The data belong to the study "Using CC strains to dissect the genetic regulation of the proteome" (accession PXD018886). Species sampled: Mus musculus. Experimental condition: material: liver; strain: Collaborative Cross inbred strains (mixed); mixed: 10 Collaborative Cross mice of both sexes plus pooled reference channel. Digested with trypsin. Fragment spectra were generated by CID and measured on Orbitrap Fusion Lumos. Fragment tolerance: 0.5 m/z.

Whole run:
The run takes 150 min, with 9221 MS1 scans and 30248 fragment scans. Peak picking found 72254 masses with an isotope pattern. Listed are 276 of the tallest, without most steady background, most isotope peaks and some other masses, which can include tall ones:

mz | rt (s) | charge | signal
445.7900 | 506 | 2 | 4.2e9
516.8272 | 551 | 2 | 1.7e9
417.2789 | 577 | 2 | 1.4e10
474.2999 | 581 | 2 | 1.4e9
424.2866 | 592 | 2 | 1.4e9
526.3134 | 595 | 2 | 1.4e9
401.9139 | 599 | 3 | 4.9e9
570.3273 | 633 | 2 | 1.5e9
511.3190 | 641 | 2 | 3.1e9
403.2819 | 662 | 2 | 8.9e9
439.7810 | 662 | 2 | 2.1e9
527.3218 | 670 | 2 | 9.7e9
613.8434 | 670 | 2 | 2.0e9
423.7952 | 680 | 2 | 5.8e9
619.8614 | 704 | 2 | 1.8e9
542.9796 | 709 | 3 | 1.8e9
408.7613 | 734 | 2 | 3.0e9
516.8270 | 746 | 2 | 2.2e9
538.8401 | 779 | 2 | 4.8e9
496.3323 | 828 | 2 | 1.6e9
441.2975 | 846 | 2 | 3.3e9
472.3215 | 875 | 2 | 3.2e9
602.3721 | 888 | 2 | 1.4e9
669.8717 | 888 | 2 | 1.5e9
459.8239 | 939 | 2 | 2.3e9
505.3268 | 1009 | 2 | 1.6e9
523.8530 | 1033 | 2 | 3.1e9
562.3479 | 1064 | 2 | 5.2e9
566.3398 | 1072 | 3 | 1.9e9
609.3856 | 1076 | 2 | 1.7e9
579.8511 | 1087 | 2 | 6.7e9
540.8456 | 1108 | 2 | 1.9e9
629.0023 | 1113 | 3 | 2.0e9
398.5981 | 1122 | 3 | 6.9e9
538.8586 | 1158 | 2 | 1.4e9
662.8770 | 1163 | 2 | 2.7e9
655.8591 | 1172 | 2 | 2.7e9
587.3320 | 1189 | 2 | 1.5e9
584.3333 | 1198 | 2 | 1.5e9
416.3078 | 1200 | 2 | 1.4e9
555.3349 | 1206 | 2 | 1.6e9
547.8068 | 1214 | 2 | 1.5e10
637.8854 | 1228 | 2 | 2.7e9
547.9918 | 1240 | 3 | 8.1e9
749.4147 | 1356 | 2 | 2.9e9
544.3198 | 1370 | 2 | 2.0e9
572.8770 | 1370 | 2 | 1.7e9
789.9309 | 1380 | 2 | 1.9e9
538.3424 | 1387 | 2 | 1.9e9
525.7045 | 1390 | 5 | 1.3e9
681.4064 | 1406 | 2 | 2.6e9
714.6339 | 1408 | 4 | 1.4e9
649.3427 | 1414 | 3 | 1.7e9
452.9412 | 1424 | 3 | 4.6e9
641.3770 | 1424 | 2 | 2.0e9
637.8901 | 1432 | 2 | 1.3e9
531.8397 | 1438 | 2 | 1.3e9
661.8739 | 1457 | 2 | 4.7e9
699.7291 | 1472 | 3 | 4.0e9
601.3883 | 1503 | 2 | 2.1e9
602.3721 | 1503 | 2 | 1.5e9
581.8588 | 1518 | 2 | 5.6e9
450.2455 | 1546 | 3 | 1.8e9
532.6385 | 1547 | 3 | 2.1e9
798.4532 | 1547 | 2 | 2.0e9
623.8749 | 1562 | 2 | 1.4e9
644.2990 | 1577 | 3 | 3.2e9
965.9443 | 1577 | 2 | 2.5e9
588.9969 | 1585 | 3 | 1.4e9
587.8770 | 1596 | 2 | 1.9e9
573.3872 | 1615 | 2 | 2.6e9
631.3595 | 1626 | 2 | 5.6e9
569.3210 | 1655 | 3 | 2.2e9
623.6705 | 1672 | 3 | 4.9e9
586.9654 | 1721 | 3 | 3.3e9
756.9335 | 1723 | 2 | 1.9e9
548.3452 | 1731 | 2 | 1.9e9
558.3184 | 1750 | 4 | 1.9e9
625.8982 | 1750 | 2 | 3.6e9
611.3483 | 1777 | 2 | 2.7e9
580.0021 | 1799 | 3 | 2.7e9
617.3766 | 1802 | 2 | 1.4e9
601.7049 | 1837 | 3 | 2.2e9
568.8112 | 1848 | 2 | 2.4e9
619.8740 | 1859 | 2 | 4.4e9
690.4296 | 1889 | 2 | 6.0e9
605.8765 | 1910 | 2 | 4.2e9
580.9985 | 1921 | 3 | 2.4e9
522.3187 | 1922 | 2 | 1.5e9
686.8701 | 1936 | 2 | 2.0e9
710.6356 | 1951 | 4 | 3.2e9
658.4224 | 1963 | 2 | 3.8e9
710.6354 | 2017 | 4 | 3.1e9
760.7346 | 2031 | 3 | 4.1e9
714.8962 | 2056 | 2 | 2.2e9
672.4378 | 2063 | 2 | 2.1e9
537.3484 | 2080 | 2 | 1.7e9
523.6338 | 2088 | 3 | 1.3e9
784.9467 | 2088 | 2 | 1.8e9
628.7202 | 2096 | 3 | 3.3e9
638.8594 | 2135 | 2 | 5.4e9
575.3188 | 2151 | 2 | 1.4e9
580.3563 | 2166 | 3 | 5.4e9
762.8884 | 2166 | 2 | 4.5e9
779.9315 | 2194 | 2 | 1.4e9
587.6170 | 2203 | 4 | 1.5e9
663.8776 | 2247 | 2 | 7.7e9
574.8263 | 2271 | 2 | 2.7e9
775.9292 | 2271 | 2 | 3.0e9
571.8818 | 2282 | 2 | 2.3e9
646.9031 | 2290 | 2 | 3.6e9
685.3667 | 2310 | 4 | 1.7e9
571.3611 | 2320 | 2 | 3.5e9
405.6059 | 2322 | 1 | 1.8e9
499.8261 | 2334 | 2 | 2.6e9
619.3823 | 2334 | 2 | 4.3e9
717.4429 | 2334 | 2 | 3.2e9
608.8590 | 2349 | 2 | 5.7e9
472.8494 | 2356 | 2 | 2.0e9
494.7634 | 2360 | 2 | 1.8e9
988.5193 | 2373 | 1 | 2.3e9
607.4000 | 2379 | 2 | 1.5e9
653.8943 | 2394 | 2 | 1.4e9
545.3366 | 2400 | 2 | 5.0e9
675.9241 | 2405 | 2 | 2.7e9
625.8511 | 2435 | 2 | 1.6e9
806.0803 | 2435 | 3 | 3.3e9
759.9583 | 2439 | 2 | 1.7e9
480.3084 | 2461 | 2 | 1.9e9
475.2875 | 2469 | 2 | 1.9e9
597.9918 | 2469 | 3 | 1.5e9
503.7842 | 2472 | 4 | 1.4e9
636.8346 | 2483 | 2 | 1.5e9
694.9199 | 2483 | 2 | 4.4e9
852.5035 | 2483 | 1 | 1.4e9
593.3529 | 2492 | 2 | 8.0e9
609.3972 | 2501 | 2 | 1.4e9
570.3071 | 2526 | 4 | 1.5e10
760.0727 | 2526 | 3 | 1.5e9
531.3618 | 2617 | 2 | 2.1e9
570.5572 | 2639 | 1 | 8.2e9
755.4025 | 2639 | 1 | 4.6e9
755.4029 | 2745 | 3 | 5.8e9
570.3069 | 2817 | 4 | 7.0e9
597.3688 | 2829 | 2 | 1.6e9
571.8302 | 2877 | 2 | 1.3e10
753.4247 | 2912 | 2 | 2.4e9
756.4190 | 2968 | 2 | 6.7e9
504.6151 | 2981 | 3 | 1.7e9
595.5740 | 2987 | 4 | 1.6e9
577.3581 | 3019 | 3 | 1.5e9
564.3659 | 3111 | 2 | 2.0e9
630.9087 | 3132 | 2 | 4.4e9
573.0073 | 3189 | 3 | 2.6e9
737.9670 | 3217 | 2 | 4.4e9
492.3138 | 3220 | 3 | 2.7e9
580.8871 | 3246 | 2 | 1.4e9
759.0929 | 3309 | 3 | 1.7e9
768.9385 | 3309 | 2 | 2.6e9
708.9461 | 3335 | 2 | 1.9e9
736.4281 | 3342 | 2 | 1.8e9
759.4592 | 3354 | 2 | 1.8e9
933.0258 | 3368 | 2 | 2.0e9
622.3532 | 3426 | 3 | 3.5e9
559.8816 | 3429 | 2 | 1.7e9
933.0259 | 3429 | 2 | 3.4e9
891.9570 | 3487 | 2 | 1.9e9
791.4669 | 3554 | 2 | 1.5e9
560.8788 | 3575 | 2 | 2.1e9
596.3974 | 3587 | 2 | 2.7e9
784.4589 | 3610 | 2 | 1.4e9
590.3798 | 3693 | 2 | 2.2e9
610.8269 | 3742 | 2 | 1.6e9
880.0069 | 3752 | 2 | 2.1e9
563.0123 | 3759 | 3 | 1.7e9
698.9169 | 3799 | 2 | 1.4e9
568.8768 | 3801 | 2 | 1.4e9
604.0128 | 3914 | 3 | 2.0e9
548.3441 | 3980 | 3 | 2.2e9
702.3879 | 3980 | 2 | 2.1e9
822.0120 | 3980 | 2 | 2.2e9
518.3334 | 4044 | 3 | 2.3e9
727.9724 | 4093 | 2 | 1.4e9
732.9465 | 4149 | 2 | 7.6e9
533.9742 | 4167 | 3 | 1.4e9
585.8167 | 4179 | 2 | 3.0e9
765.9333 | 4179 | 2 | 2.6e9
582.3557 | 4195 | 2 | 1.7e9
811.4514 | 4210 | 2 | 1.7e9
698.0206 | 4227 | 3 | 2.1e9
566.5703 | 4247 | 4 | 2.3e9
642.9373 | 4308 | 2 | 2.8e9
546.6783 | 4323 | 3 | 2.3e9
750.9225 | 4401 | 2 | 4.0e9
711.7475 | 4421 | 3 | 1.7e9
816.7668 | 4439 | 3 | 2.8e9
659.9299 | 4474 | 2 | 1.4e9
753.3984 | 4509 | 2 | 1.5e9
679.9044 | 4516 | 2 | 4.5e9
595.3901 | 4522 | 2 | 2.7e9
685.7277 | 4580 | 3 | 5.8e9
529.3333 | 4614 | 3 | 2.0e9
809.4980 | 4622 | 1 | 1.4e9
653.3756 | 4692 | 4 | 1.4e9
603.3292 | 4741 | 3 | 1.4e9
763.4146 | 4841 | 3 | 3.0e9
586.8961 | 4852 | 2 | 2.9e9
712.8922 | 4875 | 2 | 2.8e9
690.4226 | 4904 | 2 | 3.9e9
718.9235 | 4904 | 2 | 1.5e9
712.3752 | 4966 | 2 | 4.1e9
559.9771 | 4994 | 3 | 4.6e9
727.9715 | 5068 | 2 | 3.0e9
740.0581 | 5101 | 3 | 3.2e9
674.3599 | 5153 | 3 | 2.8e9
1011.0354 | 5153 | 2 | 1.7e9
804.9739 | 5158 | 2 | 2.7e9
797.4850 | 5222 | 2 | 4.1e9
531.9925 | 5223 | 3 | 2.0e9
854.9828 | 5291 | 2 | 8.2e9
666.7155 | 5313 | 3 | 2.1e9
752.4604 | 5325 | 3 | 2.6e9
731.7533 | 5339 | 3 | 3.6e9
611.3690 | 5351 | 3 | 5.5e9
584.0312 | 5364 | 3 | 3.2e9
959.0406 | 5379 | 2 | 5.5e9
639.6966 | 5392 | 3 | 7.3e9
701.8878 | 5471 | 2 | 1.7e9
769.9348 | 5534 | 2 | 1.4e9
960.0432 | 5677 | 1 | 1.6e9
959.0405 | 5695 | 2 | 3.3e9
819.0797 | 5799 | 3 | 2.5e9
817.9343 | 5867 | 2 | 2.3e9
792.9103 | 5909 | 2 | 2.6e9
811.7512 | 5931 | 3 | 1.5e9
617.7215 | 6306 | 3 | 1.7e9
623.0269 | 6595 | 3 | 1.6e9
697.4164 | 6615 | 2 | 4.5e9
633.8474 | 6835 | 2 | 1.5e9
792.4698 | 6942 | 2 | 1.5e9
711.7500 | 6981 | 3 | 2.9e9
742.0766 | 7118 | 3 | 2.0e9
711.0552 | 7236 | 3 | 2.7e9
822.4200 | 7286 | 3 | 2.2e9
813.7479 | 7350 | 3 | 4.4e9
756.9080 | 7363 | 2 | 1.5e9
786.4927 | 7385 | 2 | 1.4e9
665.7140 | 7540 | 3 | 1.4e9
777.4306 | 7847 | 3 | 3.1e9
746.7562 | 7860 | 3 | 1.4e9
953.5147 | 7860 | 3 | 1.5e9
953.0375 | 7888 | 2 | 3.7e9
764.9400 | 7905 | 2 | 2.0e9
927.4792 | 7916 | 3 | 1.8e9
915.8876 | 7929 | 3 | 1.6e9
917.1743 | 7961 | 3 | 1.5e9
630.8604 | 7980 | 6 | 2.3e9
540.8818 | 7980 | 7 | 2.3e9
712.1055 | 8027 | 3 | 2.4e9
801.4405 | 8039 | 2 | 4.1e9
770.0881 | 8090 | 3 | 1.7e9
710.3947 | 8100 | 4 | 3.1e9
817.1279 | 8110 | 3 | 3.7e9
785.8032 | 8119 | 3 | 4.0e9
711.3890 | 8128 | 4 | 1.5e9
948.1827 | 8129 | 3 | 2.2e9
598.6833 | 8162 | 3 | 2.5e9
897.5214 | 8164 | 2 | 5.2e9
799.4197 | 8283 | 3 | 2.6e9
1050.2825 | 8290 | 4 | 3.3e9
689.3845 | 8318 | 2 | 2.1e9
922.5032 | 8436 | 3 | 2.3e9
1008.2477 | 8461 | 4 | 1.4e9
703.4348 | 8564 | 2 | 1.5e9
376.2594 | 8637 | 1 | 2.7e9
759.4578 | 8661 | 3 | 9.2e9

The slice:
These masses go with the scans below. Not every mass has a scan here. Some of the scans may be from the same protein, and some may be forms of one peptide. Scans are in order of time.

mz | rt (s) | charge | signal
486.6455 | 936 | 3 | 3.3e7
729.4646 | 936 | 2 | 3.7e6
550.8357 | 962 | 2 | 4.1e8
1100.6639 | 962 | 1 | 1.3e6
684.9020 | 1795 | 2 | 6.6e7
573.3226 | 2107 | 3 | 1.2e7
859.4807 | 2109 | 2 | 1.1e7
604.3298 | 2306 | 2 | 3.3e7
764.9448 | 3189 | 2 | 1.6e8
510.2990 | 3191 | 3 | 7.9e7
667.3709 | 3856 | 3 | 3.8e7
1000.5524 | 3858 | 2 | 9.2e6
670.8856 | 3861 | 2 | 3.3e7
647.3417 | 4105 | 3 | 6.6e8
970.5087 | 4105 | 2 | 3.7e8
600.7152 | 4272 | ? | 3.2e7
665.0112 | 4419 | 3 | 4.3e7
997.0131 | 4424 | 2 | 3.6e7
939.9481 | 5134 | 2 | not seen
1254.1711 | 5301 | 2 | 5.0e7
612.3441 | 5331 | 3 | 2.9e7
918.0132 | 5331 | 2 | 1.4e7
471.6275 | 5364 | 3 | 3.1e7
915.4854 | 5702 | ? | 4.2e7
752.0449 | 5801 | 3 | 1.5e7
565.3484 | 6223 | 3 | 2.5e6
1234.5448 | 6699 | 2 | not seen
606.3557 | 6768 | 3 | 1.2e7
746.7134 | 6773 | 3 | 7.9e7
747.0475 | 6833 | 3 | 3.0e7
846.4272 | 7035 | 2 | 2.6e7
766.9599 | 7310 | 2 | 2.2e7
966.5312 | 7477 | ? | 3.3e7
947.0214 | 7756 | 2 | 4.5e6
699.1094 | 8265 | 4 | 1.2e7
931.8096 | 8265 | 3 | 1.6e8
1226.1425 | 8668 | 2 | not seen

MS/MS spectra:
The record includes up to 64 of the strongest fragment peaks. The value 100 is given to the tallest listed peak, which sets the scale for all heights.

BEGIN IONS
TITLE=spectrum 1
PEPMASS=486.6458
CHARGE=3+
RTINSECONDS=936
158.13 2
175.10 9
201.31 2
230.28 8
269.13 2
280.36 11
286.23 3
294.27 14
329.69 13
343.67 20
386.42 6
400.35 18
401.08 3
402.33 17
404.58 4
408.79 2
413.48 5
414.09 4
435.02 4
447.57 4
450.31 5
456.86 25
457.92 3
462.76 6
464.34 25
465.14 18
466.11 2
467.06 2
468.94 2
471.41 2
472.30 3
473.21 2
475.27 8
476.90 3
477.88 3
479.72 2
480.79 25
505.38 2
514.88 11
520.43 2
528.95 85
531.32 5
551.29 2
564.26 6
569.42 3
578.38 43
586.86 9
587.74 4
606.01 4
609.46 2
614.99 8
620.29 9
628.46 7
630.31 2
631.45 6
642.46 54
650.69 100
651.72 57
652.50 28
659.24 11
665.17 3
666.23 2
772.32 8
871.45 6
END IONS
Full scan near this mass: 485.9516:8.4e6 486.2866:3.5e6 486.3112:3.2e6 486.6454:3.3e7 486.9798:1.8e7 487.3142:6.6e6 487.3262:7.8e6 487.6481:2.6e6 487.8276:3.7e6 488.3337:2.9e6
Rank 1: (+229.16)-K(+229.16)VLQEVQR
ID confidence: 0.99
Source protein: Thiol S-methyltransferase TMT1B (Tmt1b, Q9DD20)
Fragment matches: y1 = 175.10; b1^2 = 294.27; b2^2 = 343.67; b3^2 = 400.35; y3 = 402.33; b4^2 = 464.34; precursor-H2O^3 = 480.79; b5^2 = 528.95; y4 = 531.32; b6^2 = 578.38; b7^2 = 642.46; y5 = 659.24; y6 = 772.32; y7 = 871.45

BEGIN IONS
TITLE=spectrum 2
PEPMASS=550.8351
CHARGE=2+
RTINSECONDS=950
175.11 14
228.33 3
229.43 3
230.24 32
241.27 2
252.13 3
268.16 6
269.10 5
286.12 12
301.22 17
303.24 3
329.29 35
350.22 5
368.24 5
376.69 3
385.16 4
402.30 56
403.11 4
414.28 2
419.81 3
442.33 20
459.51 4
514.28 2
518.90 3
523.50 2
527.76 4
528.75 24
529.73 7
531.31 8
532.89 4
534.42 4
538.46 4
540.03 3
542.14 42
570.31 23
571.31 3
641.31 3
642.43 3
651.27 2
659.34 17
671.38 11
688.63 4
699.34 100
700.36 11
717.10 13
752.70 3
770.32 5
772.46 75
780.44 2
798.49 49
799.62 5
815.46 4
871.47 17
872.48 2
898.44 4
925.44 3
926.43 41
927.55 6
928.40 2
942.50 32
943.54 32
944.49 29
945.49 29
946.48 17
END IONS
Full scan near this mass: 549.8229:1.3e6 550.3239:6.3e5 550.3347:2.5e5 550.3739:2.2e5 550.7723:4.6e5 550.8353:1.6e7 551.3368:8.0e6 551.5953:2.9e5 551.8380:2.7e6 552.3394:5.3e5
Against scan 1, this peptide measures about 357.26 Da lighter. The peaks in common include that scan's y1, y3, y4, y5 and y6.
Rank 1: (+229.16)-VLQEVQR
ID confidence: 0.99
Source protein: Thiol S-methyltransferase TMT1B (Tmt1b, Q9DD20)
Fragment matches: y1 = 175.11; y2-NH3 = 286.12; a1 = 301.22; y2 = 303.24; b1 = 329.29; y3-NH3 = 385.16; y3 = 402.30; y3+i = 403.11; a2 = 414.28; b2 = 442.33; y4-NH3 = 514.28; y4 = 531.31; precursor-H2O^2 = 542.14; b3 = 570.31; b3+i = 571.31; y5-H2O = 641.31; y5 = 659.34; a4 = 671.38; b4 = 699.34; b4+i = 700.36; y6 = 772.46; b5-H2O = 780.44; b5 = 798.49; b5+i = 799.62; b6 = 926.43; b6+i = 927.55

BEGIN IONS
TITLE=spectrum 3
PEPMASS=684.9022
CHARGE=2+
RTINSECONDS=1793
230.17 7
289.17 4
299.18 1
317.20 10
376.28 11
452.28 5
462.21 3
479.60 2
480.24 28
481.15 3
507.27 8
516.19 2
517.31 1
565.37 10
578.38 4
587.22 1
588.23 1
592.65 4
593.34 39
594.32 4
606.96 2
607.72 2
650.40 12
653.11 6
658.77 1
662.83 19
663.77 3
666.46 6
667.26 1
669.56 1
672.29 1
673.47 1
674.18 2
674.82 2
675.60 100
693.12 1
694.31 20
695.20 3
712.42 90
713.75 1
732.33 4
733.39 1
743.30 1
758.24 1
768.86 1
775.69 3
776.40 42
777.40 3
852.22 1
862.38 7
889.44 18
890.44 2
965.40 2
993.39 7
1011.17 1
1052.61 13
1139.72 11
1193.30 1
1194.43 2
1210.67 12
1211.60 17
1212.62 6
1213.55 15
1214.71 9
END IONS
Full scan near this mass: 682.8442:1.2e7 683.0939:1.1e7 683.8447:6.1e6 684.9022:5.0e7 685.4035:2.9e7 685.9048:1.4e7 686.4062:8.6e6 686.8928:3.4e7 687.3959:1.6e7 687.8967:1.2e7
Rank 1: (+229.16)-SYITPAMK(+229.16)
ID confidence: 0.99
Source protein: Alpha-aminoadipic semialdehyde synthase, mitochondrial (Aass, Q99K67)
Fragment matches: a1 = 289.17; b1 = 317.20; y1 = 376.28; a2 = 452.28; b2-H2O = 462.21; b2 = 480.24; b2+i = 481.15; y2 = 507.27; a3 = 565.37; y3 = 578.38; b3 = 593.34; b3+i = 594.32; a4 = 666.46; b4 = 694.31; b4+i = 695.20; y5 = 776.40; y5+i = 777.40; b6 = 862.38; y6 = 889.44; y6+i = 890.44; b7 = 993.39; y7 = 1052.61

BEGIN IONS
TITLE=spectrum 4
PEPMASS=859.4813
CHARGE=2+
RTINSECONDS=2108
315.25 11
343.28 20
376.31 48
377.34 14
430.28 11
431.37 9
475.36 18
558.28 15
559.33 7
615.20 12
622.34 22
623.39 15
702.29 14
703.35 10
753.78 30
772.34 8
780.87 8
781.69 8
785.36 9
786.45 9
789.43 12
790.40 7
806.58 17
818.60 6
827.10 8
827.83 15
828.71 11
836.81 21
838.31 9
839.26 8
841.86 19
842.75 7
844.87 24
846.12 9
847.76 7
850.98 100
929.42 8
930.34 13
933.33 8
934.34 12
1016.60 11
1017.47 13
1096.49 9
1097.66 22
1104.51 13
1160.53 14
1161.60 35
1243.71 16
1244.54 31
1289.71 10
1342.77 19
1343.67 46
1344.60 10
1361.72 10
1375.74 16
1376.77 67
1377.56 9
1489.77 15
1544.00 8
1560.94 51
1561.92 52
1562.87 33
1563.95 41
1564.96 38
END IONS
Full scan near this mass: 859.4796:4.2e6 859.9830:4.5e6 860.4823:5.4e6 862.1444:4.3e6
Rank 1: (+229.16)-ISQGSSGSYFVK(+229.16)
ID confidence: 0.99
Source protein: Phosphatidylinositol 4-kinase type 2-beta (Pi4k2b, Q8CBQ5)
Fragment matches: a1 = 315.25; b1 = 343.28; y1 = 376.31; y1+i = 377.34; b2 = 430.28; y2 = 475.36; b3 = 558.28; b3+i = 559.33; y3 = 622.34; b5 = 702.29; b6-NH3 = 772.34; y4 = 785.36; b6 = 789.43; b6+i = 790.40; a7 = 818.60; y6 = 929.42; y7 = 1016.60; b9 = 1096.49; y9 = 1160.53; b10 = 1243.71; b11 = 1342.77; y11 = 1375.74

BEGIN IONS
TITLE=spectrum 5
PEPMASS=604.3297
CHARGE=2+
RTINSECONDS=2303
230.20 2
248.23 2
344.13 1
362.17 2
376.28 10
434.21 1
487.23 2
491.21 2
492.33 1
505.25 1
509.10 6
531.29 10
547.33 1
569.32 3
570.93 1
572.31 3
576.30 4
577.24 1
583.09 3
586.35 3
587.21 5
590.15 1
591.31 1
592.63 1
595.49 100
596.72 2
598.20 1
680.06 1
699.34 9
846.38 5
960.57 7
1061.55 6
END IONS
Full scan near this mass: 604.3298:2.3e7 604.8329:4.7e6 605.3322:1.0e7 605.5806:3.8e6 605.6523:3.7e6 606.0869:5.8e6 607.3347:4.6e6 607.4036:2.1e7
Rank 1: (+229.16)-AEGIVFNTQ
ID confidence: 0.99
Source protein: Alpha-aminoadipic semialdehyde synthase, mitochondrial (Aass, Q99K67)
Fragment matches: y2-H2O = 230.20; y2 = 248.23; y3 = 362.17; y4 = 509.10; a4 = 572.31; precursor-H2O^2 = 595.49; b5 = 699.34; b6 = 846.38; b7 = 960.57; b8 = 1061.55

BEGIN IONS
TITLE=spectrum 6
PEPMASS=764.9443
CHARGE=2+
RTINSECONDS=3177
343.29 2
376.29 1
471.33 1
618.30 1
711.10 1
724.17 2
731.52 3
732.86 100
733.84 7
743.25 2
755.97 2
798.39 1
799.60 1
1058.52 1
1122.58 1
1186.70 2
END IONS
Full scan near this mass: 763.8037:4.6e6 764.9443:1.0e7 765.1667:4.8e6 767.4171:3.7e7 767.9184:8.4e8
Rank 1: (+229.16)-IQFLSM(+15.99)STK(+229.16)
ID confidence: 0.90
Source protein: Alpha-aminoadipic semialdehyde synthase, mitochondrial (Aass, Q99K67)
Fragment matches: b1 = 343.29; y1 = 376.29; b2 = 471.33; b4 = 731.52; precursor-H2O^2 = 755.97

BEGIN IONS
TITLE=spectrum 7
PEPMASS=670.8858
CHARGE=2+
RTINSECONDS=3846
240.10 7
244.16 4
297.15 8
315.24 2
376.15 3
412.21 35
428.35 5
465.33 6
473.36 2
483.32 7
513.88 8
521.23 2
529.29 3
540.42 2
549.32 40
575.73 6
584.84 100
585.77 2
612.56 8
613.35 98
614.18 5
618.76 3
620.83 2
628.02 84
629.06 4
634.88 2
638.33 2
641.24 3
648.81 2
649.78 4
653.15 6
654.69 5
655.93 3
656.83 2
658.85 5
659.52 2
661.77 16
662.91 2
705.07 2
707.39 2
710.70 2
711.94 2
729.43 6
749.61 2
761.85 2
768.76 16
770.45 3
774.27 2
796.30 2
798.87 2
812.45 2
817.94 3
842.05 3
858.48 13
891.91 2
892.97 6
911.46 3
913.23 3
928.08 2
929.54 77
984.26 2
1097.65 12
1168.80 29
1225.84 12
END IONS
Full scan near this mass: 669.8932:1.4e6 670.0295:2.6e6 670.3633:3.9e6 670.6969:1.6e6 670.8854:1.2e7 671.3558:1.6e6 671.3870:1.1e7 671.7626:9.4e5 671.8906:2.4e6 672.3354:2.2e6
Rank 1: (+229.16)-VTVSIEAPAAGP
ID confidence: 0.99
Source protein: Carboxypeptidase N subunit 2 (Cpn2, Q9DBB9)
Fragment matches: y3 = 244.16; y4-H2O = 297.15; y4 = 315.24; y5 = 412.21; y6 = 483.32; b3 = 529.29; precursor-H2O^2 = 661.77; b5 = 729.43; y9 = 812.45; b6 = 858.48; b7 = 929.54; b9 = 1097.65; b10 = 1168.80; b11 = 1225.84

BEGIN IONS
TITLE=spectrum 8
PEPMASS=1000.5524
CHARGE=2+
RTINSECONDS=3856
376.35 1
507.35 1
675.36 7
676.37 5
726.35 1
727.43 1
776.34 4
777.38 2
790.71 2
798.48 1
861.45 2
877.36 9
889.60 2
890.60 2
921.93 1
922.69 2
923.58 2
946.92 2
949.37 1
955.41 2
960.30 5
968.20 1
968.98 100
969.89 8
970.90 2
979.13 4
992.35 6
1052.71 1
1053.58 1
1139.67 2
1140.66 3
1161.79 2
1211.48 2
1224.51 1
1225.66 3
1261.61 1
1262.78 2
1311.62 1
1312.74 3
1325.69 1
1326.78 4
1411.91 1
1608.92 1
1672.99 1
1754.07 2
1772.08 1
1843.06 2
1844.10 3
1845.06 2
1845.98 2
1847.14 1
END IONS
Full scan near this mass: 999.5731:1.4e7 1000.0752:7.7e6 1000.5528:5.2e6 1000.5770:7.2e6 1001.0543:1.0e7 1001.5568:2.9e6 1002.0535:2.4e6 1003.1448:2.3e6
Against scan 3, this peptide measures about 631.30 Da heavier. Recurring here: that scan's y5 and y6. Moved by the same mass: that scan's b4 to 1325.69 (b10 here).
Rank 1: (+229.16)-VNM(+15.99)VTASYITPAMK(+229.16)
ID confidence: 0.90
Source protein: Alpha-aminoadipic semialdehyde synthase, mitochondrial (Aass, Q99K67)
Fragment matches: y4 = 675.36; y5 = 776.34; y5+i = 777.38; y6 = 889.60; y6+i = 890.60; precursor-NH3^2 = 992.35; b10 = 1325.69

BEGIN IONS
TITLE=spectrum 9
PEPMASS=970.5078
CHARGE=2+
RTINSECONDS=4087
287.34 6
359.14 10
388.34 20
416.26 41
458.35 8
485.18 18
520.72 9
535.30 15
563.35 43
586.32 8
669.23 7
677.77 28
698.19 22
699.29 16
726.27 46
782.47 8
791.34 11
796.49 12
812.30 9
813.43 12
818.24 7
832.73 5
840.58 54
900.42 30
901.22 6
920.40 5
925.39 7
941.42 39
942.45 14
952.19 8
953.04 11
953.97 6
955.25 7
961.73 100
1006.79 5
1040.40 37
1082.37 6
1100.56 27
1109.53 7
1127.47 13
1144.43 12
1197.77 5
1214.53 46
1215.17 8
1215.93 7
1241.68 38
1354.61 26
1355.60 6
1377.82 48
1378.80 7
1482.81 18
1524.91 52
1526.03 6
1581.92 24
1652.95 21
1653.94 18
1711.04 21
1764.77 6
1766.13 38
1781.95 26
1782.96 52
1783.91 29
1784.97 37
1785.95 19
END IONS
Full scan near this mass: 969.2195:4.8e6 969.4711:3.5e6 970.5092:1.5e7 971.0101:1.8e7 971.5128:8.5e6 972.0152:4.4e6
Rank 1: (+229.16)-GEFYNEASNLQVAIR
ID confidence: 0.99
Source protein: NADH dehydrogenase [ubiquinone] flavoprotein 1, mitochondrial (Ndufv1, Q91YT0)
Fragment matches: b1 = 287.34; y3 = 359.14; a2 = 388.34; b2 = 416.26; y4 = 458.35; a3 = 535.30; b3 = 563.35; y5 = 586.32; b4 = 726.27; y7-NH3 = 796.49; a5 = 812.30; y7 = 813.43; b5 = 840.58; y8 = 900.42; y8+i = 901.22; a6 = 941.42; precursor-H2O^2 = 961.73; b7 = 1040.40; y10 = 1100.56; b8-H2O = 1109.53; b8 = 1127.47; y11-NH3 = 1197.77; y11 = 1214.53; b9 = 1241.68; b10 = 1354.61; b10+i = 1355.60; y12 = 1377.82; y12+i = 1378.80; b11 = 1482.81; y13 = 1524.91; y13+i = 1526.03; b12 = 1581.92; b13 = 1652.95; b14 = 1766.13

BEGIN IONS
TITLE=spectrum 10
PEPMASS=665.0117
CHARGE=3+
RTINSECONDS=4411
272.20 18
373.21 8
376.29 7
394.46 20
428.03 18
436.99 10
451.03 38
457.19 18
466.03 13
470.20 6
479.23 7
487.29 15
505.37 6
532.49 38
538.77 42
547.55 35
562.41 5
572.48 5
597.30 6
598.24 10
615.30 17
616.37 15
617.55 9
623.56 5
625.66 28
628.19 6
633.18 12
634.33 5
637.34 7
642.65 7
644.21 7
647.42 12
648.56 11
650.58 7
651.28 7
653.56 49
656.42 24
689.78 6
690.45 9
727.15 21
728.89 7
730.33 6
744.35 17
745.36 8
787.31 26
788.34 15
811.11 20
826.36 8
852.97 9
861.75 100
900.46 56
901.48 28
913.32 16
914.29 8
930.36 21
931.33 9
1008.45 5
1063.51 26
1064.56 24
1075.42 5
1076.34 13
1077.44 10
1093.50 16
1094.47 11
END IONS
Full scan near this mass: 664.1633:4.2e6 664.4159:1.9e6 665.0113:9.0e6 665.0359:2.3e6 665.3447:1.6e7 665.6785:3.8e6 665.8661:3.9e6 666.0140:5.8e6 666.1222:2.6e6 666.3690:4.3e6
Rank 1: (+229.16)-C(+57.02)LINGIYWEQNTPR
ID confidence: 0.99
Source protein: Alpha-aminoadipic semialdehyde synthase, mitochondrial (Aass, Q99K67)
Fragment matches: y2 = 272.20; y3 = 373.21; y7^2 = 466.03; y4-NH3 = 470.20; y4 = 487.29; b7^2 = 532.49; y8^2 = 547.55; y5-H2O = 597.30; y5-NH3 or b3-H2O = 598.24; y5 = 615.30; b4 = 730.33; y6 = 744.35; y6+i = 745.36; b5 = 787.31; b5+i = 788.34; b11^2 = 811.11; b12^2 = 861.75; b6 = 900.46; b6+i = 901.48; y7 = 930.36; y7+i = 931.33; b7 = 1063.51; y8-H2O = 1075.42; y8 = 1093.50; y8+i = 1094.47

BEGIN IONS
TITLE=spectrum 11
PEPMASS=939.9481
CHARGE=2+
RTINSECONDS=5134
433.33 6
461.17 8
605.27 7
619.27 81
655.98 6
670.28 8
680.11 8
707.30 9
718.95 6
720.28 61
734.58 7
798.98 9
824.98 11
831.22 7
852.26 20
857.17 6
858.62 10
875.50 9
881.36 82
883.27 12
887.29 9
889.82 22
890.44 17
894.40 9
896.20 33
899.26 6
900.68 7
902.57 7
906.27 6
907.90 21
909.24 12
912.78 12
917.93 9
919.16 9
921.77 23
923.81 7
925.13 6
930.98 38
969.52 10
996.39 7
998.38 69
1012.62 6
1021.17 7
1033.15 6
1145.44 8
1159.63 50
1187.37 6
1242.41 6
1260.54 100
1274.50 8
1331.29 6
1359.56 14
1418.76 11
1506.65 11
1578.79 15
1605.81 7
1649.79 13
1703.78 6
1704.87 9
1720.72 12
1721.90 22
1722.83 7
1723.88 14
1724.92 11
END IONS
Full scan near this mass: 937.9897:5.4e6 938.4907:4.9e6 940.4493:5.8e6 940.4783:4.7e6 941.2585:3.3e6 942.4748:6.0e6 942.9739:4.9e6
Rank 1: (+229.16)-AC(+57.02)GSDYDFDVFVVR
ID confidence: 0.99
Source protein: NADH dehydrogenase [ubiquinone] flavoprotein 1, mitochondrial (Ndufv1, Q91YT0)
Fragment matches: a2 = 433.33; b2 = 461.17; b4 = 605.27; y5 = 619.27; b5 = 720.28; y6 = 734.58; y7 = 881.36; b6 = 883.27; precursor-H2O^2 = 930.98; y8 = 996.39; b7 = 998.38; b8 = 1145.44; y9 = 1159.63; b9-H2O = 1242.41; b9 = 1260.54; y10 = 1274.50; b10 = 1359.56; y12 = 1418.76; b11 = 1506.65; y13 = 1578.79; b12 = 1605.81; b13 = 1704.87

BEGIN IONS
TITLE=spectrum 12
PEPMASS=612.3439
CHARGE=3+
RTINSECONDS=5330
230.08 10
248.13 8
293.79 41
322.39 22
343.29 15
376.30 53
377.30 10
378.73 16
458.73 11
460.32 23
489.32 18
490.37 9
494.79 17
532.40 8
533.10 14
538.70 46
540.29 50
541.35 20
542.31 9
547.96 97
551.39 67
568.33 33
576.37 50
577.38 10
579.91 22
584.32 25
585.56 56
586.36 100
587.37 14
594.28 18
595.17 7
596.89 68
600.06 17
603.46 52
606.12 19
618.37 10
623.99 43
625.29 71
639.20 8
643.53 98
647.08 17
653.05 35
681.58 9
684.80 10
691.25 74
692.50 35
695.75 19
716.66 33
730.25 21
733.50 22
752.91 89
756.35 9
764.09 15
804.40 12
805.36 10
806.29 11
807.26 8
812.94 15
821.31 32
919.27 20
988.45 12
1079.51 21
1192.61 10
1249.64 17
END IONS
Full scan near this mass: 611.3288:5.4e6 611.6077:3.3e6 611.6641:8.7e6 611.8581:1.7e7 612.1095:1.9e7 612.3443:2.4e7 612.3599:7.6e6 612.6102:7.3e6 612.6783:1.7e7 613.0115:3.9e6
Rank 1: (+229.16)-STLC(+57.02)DLC(+57.02)IGPLK(+229.16)
ID confidence: 0.99
Source protein: Serotransferrin (Tf, Q921I1)
Fragment matches: y3^2 = 293.79; y4^2 = 322.39; y1 = 376.30; y1+i = 377.30; y5^2 = 378.73; y6^2 = 458.73; b6^2 = 460.32; y2 = 489.32; b7^2 = 540.29; y3-H2O = 568.33; y3 = 586.36; y3+i = 587.37; b8^2 = 596.89; b9^2 = 625.29; y4 = 643.53; y9^2 = 653.05; b4 = 691.25; b11^2 = 730.25; y5 = 756.35; b5 = 806.29; b6 = 919.27; b7 = 1079.51; b8 = 1192.61; b9 = 1249.64

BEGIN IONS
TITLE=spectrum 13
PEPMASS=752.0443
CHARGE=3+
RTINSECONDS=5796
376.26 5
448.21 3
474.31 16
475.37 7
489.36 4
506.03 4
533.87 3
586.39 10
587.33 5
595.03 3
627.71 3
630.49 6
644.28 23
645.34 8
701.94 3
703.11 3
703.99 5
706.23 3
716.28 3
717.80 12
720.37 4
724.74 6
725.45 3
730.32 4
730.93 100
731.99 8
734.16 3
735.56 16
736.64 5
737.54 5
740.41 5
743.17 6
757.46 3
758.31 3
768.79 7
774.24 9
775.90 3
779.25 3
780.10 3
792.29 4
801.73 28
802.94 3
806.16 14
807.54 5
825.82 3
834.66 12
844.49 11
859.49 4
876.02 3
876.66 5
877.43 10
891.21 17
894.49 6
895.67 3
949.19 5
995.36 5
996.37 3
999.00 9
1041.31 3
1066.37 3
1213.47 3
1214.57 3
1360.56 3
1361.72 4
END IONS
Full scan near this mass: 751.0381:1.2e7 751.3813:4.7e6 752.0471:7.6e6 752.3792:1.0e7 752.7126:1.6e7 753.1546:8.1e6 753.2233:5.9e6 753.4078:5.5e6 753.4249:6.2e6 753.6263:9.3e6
Rank 1: (+229.16)-EFLC(+57.02)SEAM(+15.99)FHLGIPTTR
ID confidence: 0.99
Source protein: Protein adenylyltransferase SelO, mitochondrial (Selenoo, Q9DBC0)
Fragment matches: y4 = 474.31; y4+i = 475.37; y10^2 = 595.03; y11^2 = 630.49; y6 = 644.28; y6+i = 645.34; y7 = 757.46; b4 = 779.25; b11^2 = 806.16; b12^2 = 834.66; y8-NH3 = 877.43; b13^2 = 891.21; y8 = 894.49; y8+i = 895.67; b6 = 995.36; b6+i = 996.37; b7 = 1066.37; b8 = 1213.47; b9 = 1360.56

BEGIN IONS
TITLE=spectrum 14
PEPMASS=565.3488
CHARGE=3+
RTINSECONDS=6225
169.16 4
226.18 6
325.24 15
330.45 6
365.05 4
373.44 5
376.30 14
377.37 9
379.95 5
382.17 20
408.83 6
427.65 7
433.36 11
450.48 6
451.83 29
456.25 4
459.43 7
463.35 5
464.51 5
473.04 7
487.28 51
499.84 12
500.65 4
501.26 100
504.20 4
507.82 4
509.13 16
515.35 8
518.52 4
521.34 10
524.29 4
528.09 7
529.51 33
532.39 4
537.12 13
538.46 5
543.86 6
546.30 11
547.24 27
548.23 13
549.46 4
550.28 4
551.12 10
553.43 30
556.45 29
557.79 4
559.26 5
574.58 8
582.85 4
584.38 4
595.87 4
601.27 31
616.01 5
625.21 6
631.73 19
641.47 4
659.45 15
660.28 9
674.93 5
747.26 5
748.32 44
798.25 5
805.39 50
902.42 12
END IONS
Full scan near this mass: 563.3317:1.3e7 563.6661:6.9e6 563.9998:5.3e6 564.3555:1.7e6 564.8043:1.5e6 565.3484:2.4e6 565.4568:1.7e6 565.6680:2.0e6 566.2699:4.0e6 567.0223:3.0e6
Rank 1: not identified

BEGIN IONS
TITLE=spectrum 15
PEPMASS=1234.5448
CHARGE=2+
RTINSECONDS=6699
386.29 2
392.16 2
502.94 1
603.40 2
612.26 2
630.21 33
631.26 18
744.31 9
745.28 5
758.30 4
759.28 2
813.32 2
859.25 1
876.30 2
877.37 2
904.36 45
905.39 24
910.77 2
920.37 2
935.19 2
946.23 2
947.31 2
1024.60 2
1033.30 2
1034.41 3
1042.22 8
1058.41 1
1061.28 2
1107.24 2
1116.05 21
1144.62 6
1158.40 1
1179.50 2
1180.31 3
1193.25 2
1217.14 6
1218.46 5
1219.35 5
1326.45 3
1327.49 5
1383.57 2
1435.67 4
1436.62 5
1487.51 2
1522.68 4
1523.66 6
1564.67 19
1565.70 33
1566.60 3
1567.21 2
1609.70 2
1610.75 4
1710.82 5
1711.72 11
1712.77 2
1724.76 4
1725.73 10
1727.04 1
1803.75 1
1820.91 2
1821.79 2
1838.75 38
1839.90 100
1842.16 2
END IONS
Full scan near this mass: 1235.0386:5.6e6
Rank 1: (+229.16)-LC(+57.02)QLC(+57.02)PGC(+57.02)GC(+57.02)SSTQPFFGY
ID confidence: 0.99
Source protein: Serotransferrin (Tf, Q921I1)
Fragment matches: y5 = 630.21; b4 = 744.31; b4+i = 745.28; y6 = 758.30; y6+i = 759.28; a5 = 876.30; b5 = 904.36; b5+i = 905.39; y8 = 946.23; y8+i = 947.31; b8 = 1218.46; b10 = 1435.67; b11 = 1522.68; y14 = 1564.67; b12 = 1609.70; b13 = 1710.82; y15 = 1724.76; b14-H2O = 1820.91; b14 = 1838.75

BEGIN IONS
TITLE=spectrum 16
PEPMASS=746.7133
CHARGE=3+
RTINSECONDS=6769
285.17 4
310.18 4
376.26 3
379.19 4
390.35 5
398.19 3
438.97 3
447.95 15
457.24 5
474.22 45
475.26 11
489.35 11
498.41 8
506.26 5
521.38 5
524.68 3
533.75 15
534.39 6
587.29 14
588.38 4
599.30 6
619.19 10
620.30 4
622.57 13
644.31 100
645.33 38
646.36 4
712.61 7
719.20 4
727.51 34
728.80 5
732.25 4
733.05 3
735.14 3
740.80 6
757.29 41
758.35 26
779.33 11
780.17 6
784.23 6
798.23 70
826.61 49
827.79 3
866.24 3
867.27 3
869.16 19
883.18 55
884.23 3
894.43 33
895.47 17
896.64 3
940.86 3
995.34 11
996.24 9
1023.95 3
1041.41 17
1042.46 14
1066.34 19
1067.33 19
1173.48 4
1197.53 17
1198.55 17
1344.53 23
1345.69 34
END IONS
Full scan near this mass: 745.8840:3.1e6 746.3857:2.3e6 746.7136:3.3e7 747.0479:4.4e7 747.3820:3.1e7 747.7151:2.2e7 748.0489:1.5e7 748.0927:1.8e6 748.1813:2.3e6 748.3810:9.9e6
Compared with scan 13, this peptide measures about 15.99 Da lighter. Recurring here: scan 13's b4, b6, b7, y4, y6, y7 and y8. Shifted by that mass, divided by the ion's charge: that scan's b8 to 1197.53, b9 to 1344.53, b11^2 to 798.23, b12^2 to 826.61, b13^2 to 883.18.
Rank 1: (+229.16)-EFLC(+57.02)SEAMFHLGIPTTR
ID confidence: 0.99
Source protein: Protein adenylyltransferase SelO, mitochondrial (Selenoo, Q9DBC0)
Fragment matches: y7^2 = 379.19; y8^2 = 447.95; y4-NH3 = 457.24; y4 = 474.22; y4+i = 475.26; b2 = 506.26; y9^2 = 521.38; b7^2 = 533.75; y5 = 587.29; y5+i = 588.38; b8^2 = 599.30; b3 = 619.19; b3+i = 620.30; y11^2 = 622.57; y6 = 644.31; y6+i = 645.33; b10-H2O^2 = 732.25; y7 = 757.29; b4 = 779.33; b4+i = 780.17; b11^2 = 798.23; b12^2 = 826.61; b5 = 866.24; b13^2 = 883.18; y8 = 894.43; y8+i = 895.47; y16^2 = 940.86; b6 = 995.34; b6+i = 996.24; y9 = 1041.41; y9+i = 1042.46; b7 = 1066.34; b8 = 1197.53; b9 = 1344.53

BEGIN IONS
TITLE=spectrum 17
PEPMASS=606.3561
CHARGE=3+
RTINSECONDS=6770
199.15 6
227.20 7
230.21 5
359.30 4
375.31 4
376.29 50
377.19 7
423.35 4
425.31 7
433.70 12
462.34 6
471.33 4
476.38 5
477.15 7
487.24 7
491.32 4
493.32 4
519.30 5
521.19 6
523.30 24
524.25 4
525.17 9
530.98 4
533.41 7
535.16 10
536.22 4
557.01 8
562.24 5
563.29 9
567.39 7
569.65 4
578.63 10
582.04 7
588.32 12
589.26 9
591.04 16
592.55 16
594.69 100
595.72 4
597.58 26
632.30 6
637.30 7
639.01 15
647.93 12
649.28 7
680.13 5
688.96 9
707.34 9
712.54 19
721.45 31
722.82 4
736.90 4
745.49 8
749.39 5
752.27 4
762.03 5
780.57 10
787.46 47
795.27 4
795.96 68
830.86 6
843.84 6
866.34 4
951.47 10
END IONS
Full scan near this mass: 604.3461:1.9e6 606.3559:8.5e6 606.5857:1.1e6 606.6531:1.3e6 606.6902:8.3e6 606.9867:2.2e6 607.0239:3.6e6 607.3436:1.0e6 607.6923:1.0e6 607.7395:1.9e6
Rank 1: LLTIIHFINDNFK(+229.16)
ID confidence: 0.99
Source protein: Cytochrome P450 2F2 (Cyp2f2, P33267)
Fragment matches: a2 = 199.15; b2 = 227.20; y1 = 376.29; y1+i = 377.19; b4-H2O = 423.35; y5^2 = 433.70; b8^2 = 476.38; y2 = 523.30; y2+i = 524.25; b9^2 = 533.41; b10^2 = 591.04; y8^2 = 632.30; y3 = 637.30; b11-H2O^2 = 639.01; b11^2 = 647.93; y9^2 = 688.96; b12-H2O^2 = 712.54; b12^2 = 721.45; y10^2 = 745.49; y4 = 752.27; y11^2 = 795.96; y5 = 866.34; b8 = 951.47

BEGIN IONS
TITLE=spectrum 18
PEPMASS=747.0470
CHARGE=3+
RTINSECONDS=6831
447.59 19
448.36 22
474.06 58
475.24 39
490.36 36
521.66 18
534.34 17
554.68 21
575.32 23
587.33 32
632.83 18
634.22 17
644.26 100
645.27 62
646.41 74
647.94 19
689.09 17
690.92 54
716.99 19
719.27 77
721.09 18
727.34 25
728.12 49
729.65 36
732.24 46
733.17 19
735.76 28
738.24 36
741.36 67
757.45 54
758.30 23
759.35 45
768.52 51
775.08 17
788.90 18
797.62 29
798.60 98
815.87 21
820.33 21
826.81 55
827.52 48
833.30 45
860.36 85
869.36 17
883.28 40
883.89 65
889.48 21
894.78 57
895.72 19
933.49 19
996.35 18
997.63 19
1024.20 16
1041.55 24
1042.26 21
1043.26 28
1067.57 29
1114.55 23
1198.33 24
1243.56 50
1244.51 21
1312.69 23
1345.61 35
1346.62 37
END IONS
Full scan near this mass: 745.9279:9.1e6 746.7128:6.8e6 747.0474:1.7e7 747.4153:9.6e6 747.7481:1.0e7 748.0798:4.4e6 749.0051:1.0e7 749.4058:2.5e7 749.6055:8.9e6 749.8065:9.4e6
Rank 1: (+229.16)-EFLC(+57.02)SEAMFHLGIPTTR at M+1
ID confidence: 0.60
Source protein: Protein adenylyltransferase SelO, mitochondrial (Selenoo, Q9DBC0), if the peptide is right
Fragment matches: y8^2 = 447.59; y4 = 474.06; y9^2 = 521.66; y5 = 587.33; y6 = 644.26; b10^2 = 741.36; y7 = 757.45; y7+i = 758.30; b11-H2O^2 = 788.90; b12^2 = 826.81; b13^2 = 883.28; y9 = 1041.55; y11 = 1243.56; y11+i = 1244.51

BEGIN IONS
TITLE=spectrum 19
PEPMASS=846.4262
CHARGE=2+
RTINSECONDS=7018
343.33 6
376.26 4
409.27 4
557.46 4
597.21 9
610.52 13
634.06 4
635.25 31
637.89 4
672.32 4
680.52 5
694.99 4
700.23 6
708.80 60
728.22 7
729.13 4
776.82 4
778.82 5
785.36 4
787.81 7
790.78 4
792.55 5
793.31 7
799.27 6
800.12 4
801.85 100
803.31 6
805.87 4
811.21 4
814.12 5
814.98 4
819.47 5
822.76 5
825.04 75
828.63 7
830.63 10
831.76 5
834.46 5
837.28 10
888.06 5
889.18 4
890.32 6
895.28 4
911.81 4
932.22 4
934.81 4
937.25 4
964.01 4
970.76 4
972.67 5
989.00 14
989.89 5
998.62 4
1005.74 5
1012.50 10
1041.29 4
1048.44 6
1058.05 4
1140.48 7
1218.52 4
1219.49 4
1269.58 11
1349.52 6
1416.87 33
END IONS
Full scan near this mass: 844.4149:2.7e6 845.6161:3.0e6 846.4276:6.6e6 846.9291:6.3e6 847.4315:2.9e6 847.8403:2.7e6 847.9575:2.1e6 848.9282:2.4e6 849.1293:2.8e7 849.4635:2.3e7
Rank 1: unassigned

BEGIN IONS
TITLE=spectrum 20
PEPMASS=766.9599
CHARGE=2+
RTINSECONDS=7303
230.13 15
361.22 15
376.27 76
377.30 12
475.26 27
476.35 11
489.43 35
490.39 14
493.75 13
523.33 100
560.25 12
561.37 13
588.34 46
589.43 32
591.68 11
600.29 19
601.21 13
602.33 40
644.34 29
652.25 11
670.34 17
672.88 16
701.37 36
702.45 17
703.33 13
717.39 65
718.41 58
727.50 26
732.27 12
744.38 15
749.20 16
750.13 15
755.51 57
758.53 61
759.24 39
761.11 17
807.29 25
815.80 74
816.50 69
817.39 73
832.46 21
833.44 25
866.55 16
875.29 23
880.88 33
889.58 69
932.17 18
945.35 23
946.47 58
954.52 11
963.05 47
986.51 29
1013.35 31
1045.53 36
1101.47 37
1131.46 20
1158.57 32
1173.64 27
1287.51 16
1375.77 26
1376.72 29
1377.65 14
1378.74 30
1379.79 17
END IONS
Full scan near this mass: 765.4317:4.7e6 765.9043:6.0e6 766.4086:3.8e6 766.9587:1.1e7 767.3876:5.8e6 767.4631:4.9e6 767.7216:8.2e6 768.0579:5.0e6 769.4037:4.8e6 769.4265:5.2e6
Rank 1: (+229.16)-MNLLDEVLK(+229.16)
ID confidence: 0.99
Source protein: Alpha-aminoadipic semialdehyde synthase, mitochondrial (Aass, Q99K67)
Fragment matches: b1 = 361.22; y1 = 376.27; y1+i = 377.30; b2 = 475.26; b2+i = 476.35; y2 = 489.43; y2+i = 490.39; a3 = 560.25; b3 or y3 = 588.34; b4 = 701.37; b4+i = 702.45; y4 = 717.39; b5 = 816.50; y5 = 832.46; b6 or y6 = 945.35

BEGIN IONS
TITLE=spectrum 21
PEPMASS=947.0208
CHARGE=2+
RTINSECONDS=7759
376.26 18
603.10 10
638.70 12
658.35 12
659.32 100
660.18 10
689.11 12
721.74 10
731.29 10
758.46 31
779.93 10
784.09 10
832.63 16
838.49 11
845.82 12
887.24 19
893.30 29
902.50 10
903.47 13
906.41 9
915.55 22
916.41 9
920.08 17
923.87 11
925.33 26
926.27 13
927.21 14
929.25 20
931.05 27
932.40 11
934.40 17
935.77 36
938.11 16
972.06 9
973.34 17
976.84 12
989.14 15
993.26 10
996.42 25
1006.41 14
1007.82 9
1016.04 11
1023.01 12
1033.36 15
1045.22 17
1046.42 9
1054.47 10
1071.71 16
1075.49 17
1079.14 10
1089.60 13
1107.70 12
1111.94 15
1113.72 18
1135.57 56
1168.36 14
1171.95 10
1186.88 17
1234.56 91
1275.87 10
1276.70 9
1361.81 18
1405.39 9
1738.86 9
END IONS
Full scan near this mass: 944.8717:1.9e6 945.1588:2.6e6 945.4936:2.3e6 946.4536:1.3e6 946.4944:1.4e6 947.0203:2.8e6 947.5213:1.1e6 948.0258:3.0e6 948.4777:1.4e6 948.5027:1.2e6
Rank 1: (+229.16)-C(+57.02)NFELLEVPWK(+229.16)
ID confidence: 0.99
Source protein: Cystatin E/M (Cst6, Q9D1B1)
Fragment matches: y1 = 376.26; y3 = 659.32; y3+i = 660.18; y4 = 758.46; b5 = 893.30; precursor-H2O^2 = 938.11; b6 = 1006.41; y7 = 1113.72; b7 = 1135.57; b8 = 1234.56

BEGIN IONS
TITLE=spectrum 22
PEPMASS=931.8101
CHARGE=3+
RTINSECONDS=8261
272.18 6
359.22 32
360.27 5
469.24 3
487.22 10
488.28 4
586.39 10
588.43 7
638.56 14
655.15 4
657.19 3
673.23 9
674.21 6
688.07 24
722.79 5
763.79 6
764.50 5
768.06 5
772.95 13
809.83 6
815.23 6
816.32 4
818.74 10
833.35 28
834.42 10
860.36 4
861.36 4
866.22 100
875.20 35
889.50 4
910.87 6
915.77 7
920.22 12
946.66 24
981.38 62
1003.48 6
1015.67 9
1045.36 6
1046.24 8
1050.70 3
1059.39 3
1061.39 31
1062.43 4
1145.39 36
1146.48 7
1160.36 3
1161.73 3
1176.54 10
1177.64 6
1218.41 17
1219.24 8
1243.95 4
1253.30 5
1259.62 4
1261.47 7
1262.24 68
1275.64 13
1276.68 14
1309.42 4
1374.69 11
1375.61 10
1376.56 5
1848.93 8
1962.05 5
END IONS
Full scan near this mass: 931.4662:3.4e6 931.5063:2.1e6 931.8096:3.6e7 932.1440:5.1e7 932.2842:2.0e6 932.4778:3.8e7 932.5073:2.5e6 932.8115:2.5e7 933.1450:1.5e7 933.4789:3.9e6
Rank 1: (+229.16)-QLADSSMDVVVC(+57.02)TLVLC(+57.02)SVQSPR
ID confidence: 0.99
Source protein: Thiol S-methyltransferase TMT1B (Tmt1b, Q9DD20)
Fragment matches: y2 = 272.18; y3 = 359.22; y3+i = 360.27; y4-H2O = 469.24; y4 = 487.22; y4+i = 488.28; y5 = 586.39; b10^2 = 638.56; y6 = 673.23; b11^2 = 688.07; b12^2 = 768.06; b13^2 = 818.74; y7 = 833.35; y7+i = 834.42; b14-H2O^2 = 866.22; b14^2 = 875.20; b16^2 = 981.38; b8-H2O = 1059.39; b17^2 = 1061.39; b19-H2O^2 = 1145.39; b9 = 1176.54; b9+i = 1177.64; b20^2 or y22^2 = 1218.41; y11 = 1259.62; b10 = 1275.64; b11 = 1374.69; b11+i = 1375.61

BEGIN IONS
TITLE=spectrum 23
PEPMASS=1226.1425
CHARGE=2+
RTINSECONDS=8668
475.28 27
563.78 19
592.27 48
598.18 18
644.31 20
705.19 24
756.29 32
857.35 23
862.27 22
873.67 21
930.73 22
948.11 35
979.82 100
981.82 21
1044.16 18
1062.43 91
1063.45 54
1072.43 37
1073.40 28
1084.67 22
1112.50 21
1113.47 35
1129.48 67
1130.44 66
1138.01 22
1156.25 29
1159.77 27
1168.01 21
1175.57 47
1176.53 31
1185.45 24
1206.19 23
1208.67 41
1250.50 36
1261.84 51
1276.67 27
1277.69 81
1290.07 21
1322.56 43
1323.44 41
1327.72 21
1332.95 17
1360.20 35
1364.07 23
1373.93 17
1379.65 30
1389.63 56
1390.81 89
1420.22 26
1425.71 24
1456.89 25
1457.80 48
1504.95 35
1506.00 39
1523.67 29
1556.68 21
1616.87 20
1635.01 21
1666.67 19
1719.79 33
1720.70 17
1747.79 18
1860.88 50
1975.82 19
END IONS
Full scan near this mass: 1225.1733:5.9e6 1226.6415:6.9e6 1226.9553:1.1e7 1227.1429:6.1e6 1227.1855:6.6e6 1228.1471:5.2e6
Rank 1: (+229.16)-C(+57.02)SDLLEDIFGPLEEEVK(+229.16)
ID confidence: 0.99
Source protein: Guanylate-binding protein 2 (Gbp2, Q9Z0E6)
Fragment matches: y2 = 475.28; b3 = 592.27; b4 = 705.19; y5 = 862.27; y14^2 = 930.73; b7 = 1062.43; b7+i = 1063.45; y7 = 1072.43; y7+i = 1073.40; y8-NH3 = 1112.50; y8 = 1129.48; b8 = 1175.57; b8+i = 1176.53; y9 = 1276.67; b9 = 1322.56; b9+i = 1323.44; b10 = 1379.65; y10 = 1389.63; y11 = 1504.95; y11+i = 1506.00; y12-NH3 = 1616.87

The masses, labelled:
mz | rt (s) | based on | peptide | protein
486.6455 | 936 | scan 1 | (+229.16)-K(+229.16)VLQEVQR | Tmt1b
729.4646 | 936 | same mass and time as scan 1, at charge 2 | (+229.16)-K(+229.16)VLQEVQR | Tmt1b
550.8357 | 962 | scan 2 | (+229.16)-VLQEVQR | Tmt1b
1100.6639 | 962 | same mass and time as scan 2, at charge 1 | (+229.16)-VLQEVQR | Tmt1b
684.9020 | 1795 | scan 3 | (+229.16)-SYITPAMK(+229.16) | Aass
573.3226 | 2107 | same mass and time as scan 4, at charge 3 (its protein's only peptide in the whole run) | (+229.16)-ISQGSSGSYFVK(+229.16) | Pi4k2b (rests on one peptide)
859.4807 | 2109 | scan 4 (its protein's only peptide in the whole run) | (+229.16)-ISQGSSGSYFVK(+229.16) | Pi4k2b (rests on one peptide)
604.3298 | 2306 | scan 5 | (+229.16)-AEGIVFNTQ | Aass
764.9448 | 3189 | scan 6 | (+229.16)-IQFLSM(+15.99)STK(+229.16) | Aass
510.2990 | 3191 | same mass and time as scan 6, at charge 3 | (+229.16)-IQFLSM(+15.99)STK(+229.16) | Aass
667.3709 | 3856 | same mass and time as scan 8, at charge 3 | (+229.16)-VNM(+15.99)VTASYITPAMK(+229.16) | Aass
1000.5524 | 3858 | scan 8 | (+229.16)-VNM(+15.99)VTASYITPAMK(+229.16) | Aass
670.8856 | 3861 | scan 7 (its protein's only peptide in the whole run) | (+229.16)-VTVSIEAPAAGP | Cpn2 (rests on one peptide)
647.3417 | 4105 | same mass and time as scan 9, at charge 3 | (+229.16)-GEFYNEASNLQVAIR | Ndufv1
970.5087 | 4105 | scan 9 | (+229.16)-GEFYNEASNLQVAIR | Ndufv1
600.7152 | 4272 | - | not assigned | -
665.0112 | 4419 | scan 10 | (+229.16)-C(+57.02)LINGIYWEQNTPR | Aass
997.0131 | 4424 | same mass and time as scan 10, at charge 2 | (+229.16)-C(+57.02)LINGIYWEQNTPR | Aass
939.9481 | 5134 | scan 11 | (+229.16)-AC(+57.02)GSDYDFDVFVVR | Ndufv1
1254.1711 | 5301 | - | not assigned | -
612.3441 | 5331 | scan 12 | (+229.16)-STLC(+57.02)DLC(+57.02)IGPLK(+229.16) | Tf
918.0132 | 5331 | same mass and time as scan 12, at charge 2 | (+229.16)-STLC(+57.02)DLC(+57.02)IGPLK(+229.16) | Tf
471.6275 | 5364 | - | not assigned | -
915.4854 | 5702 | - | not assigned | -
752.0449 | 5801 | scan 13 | (+229.16)-EFLC(+57.02)SEAM(+15.99)FHLGIPTTR | Selenoo
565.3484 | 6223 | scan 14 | not assigned | -
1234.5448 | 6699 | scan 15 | (+229.16)-LC(+57.02)QLC(+57.02)PGC(+57.02)GC(+57.02)SSTQPFFGY | Tf
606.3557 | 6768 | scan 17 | LLTIIHFINDNFK(+229.16) | Cyp2f2
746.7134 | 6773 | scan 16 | (+229.16)-EFLC(+57.02)SEAMFHLGIPTTR | Selenoo
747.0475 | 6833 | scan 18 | (+229.16)-EFLC(+57.02)SEAMFHLGIPTTR at M+1 (uncertain) | Selenoo, if the peptide is right
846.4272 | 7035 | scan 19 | not assigned | -
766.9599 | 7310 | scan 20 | (+229.16)-MNLLDEVLK(+229.16) | Aass
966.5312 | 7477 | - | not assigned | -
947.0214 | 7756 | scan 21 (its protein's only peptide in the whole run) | (+229.16)-C(+57.02)NFELLEVPWK(+229.16) | Cst6 (rests on one peptide)
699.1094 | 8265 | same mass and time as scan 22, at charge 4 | (+229.16)-QLADSSMDVVVC(+57.02)TLVLC(+57.02)SVQSPR | Tmt1b
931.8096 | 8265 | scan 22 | (+229.16)-QLADSSMDVVVC(+57.02)TLVLC(+57.02)SVQSPR | Tmt1b
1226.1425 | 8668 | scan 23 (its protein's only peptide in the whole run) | (+229.16)-C(+57.02)SDLLEDIFGPLEEEVK(+229.16) | Gbp2 (rests on one peptide)

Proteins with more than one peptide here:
- Scans 1, 2 and 22: 3 peptides of Thiol S-methyltransferase TMT1B (Tmt1b, Q9DD20). These scans cover residues 132-162 of its 244 residues.
- Scans 3, 5, 6, 8, 10 and 20: 6 peptides of Alpha-aminoadipic semialdehyde synthase, mitochondrial (Aass, Q99K67). These scans cover residues 120-128, 305-318, 472-480, 571-584 and 913-921 of its 926 residues.
- Scans 9 and 11: 2 peptides of NADH dehydrogenase [ubiquinone] flavoprotein 1, mitochondrial (Ndufv1, Q91YT0). These scans cover residues 160-174 and 186-199 of its 464 residues.
- Scans 12 and 15: 2 peptides of Serotransferrin (Tf, Q921I1). These scans cover residues 189-207 and 514-525 of its 697 residues.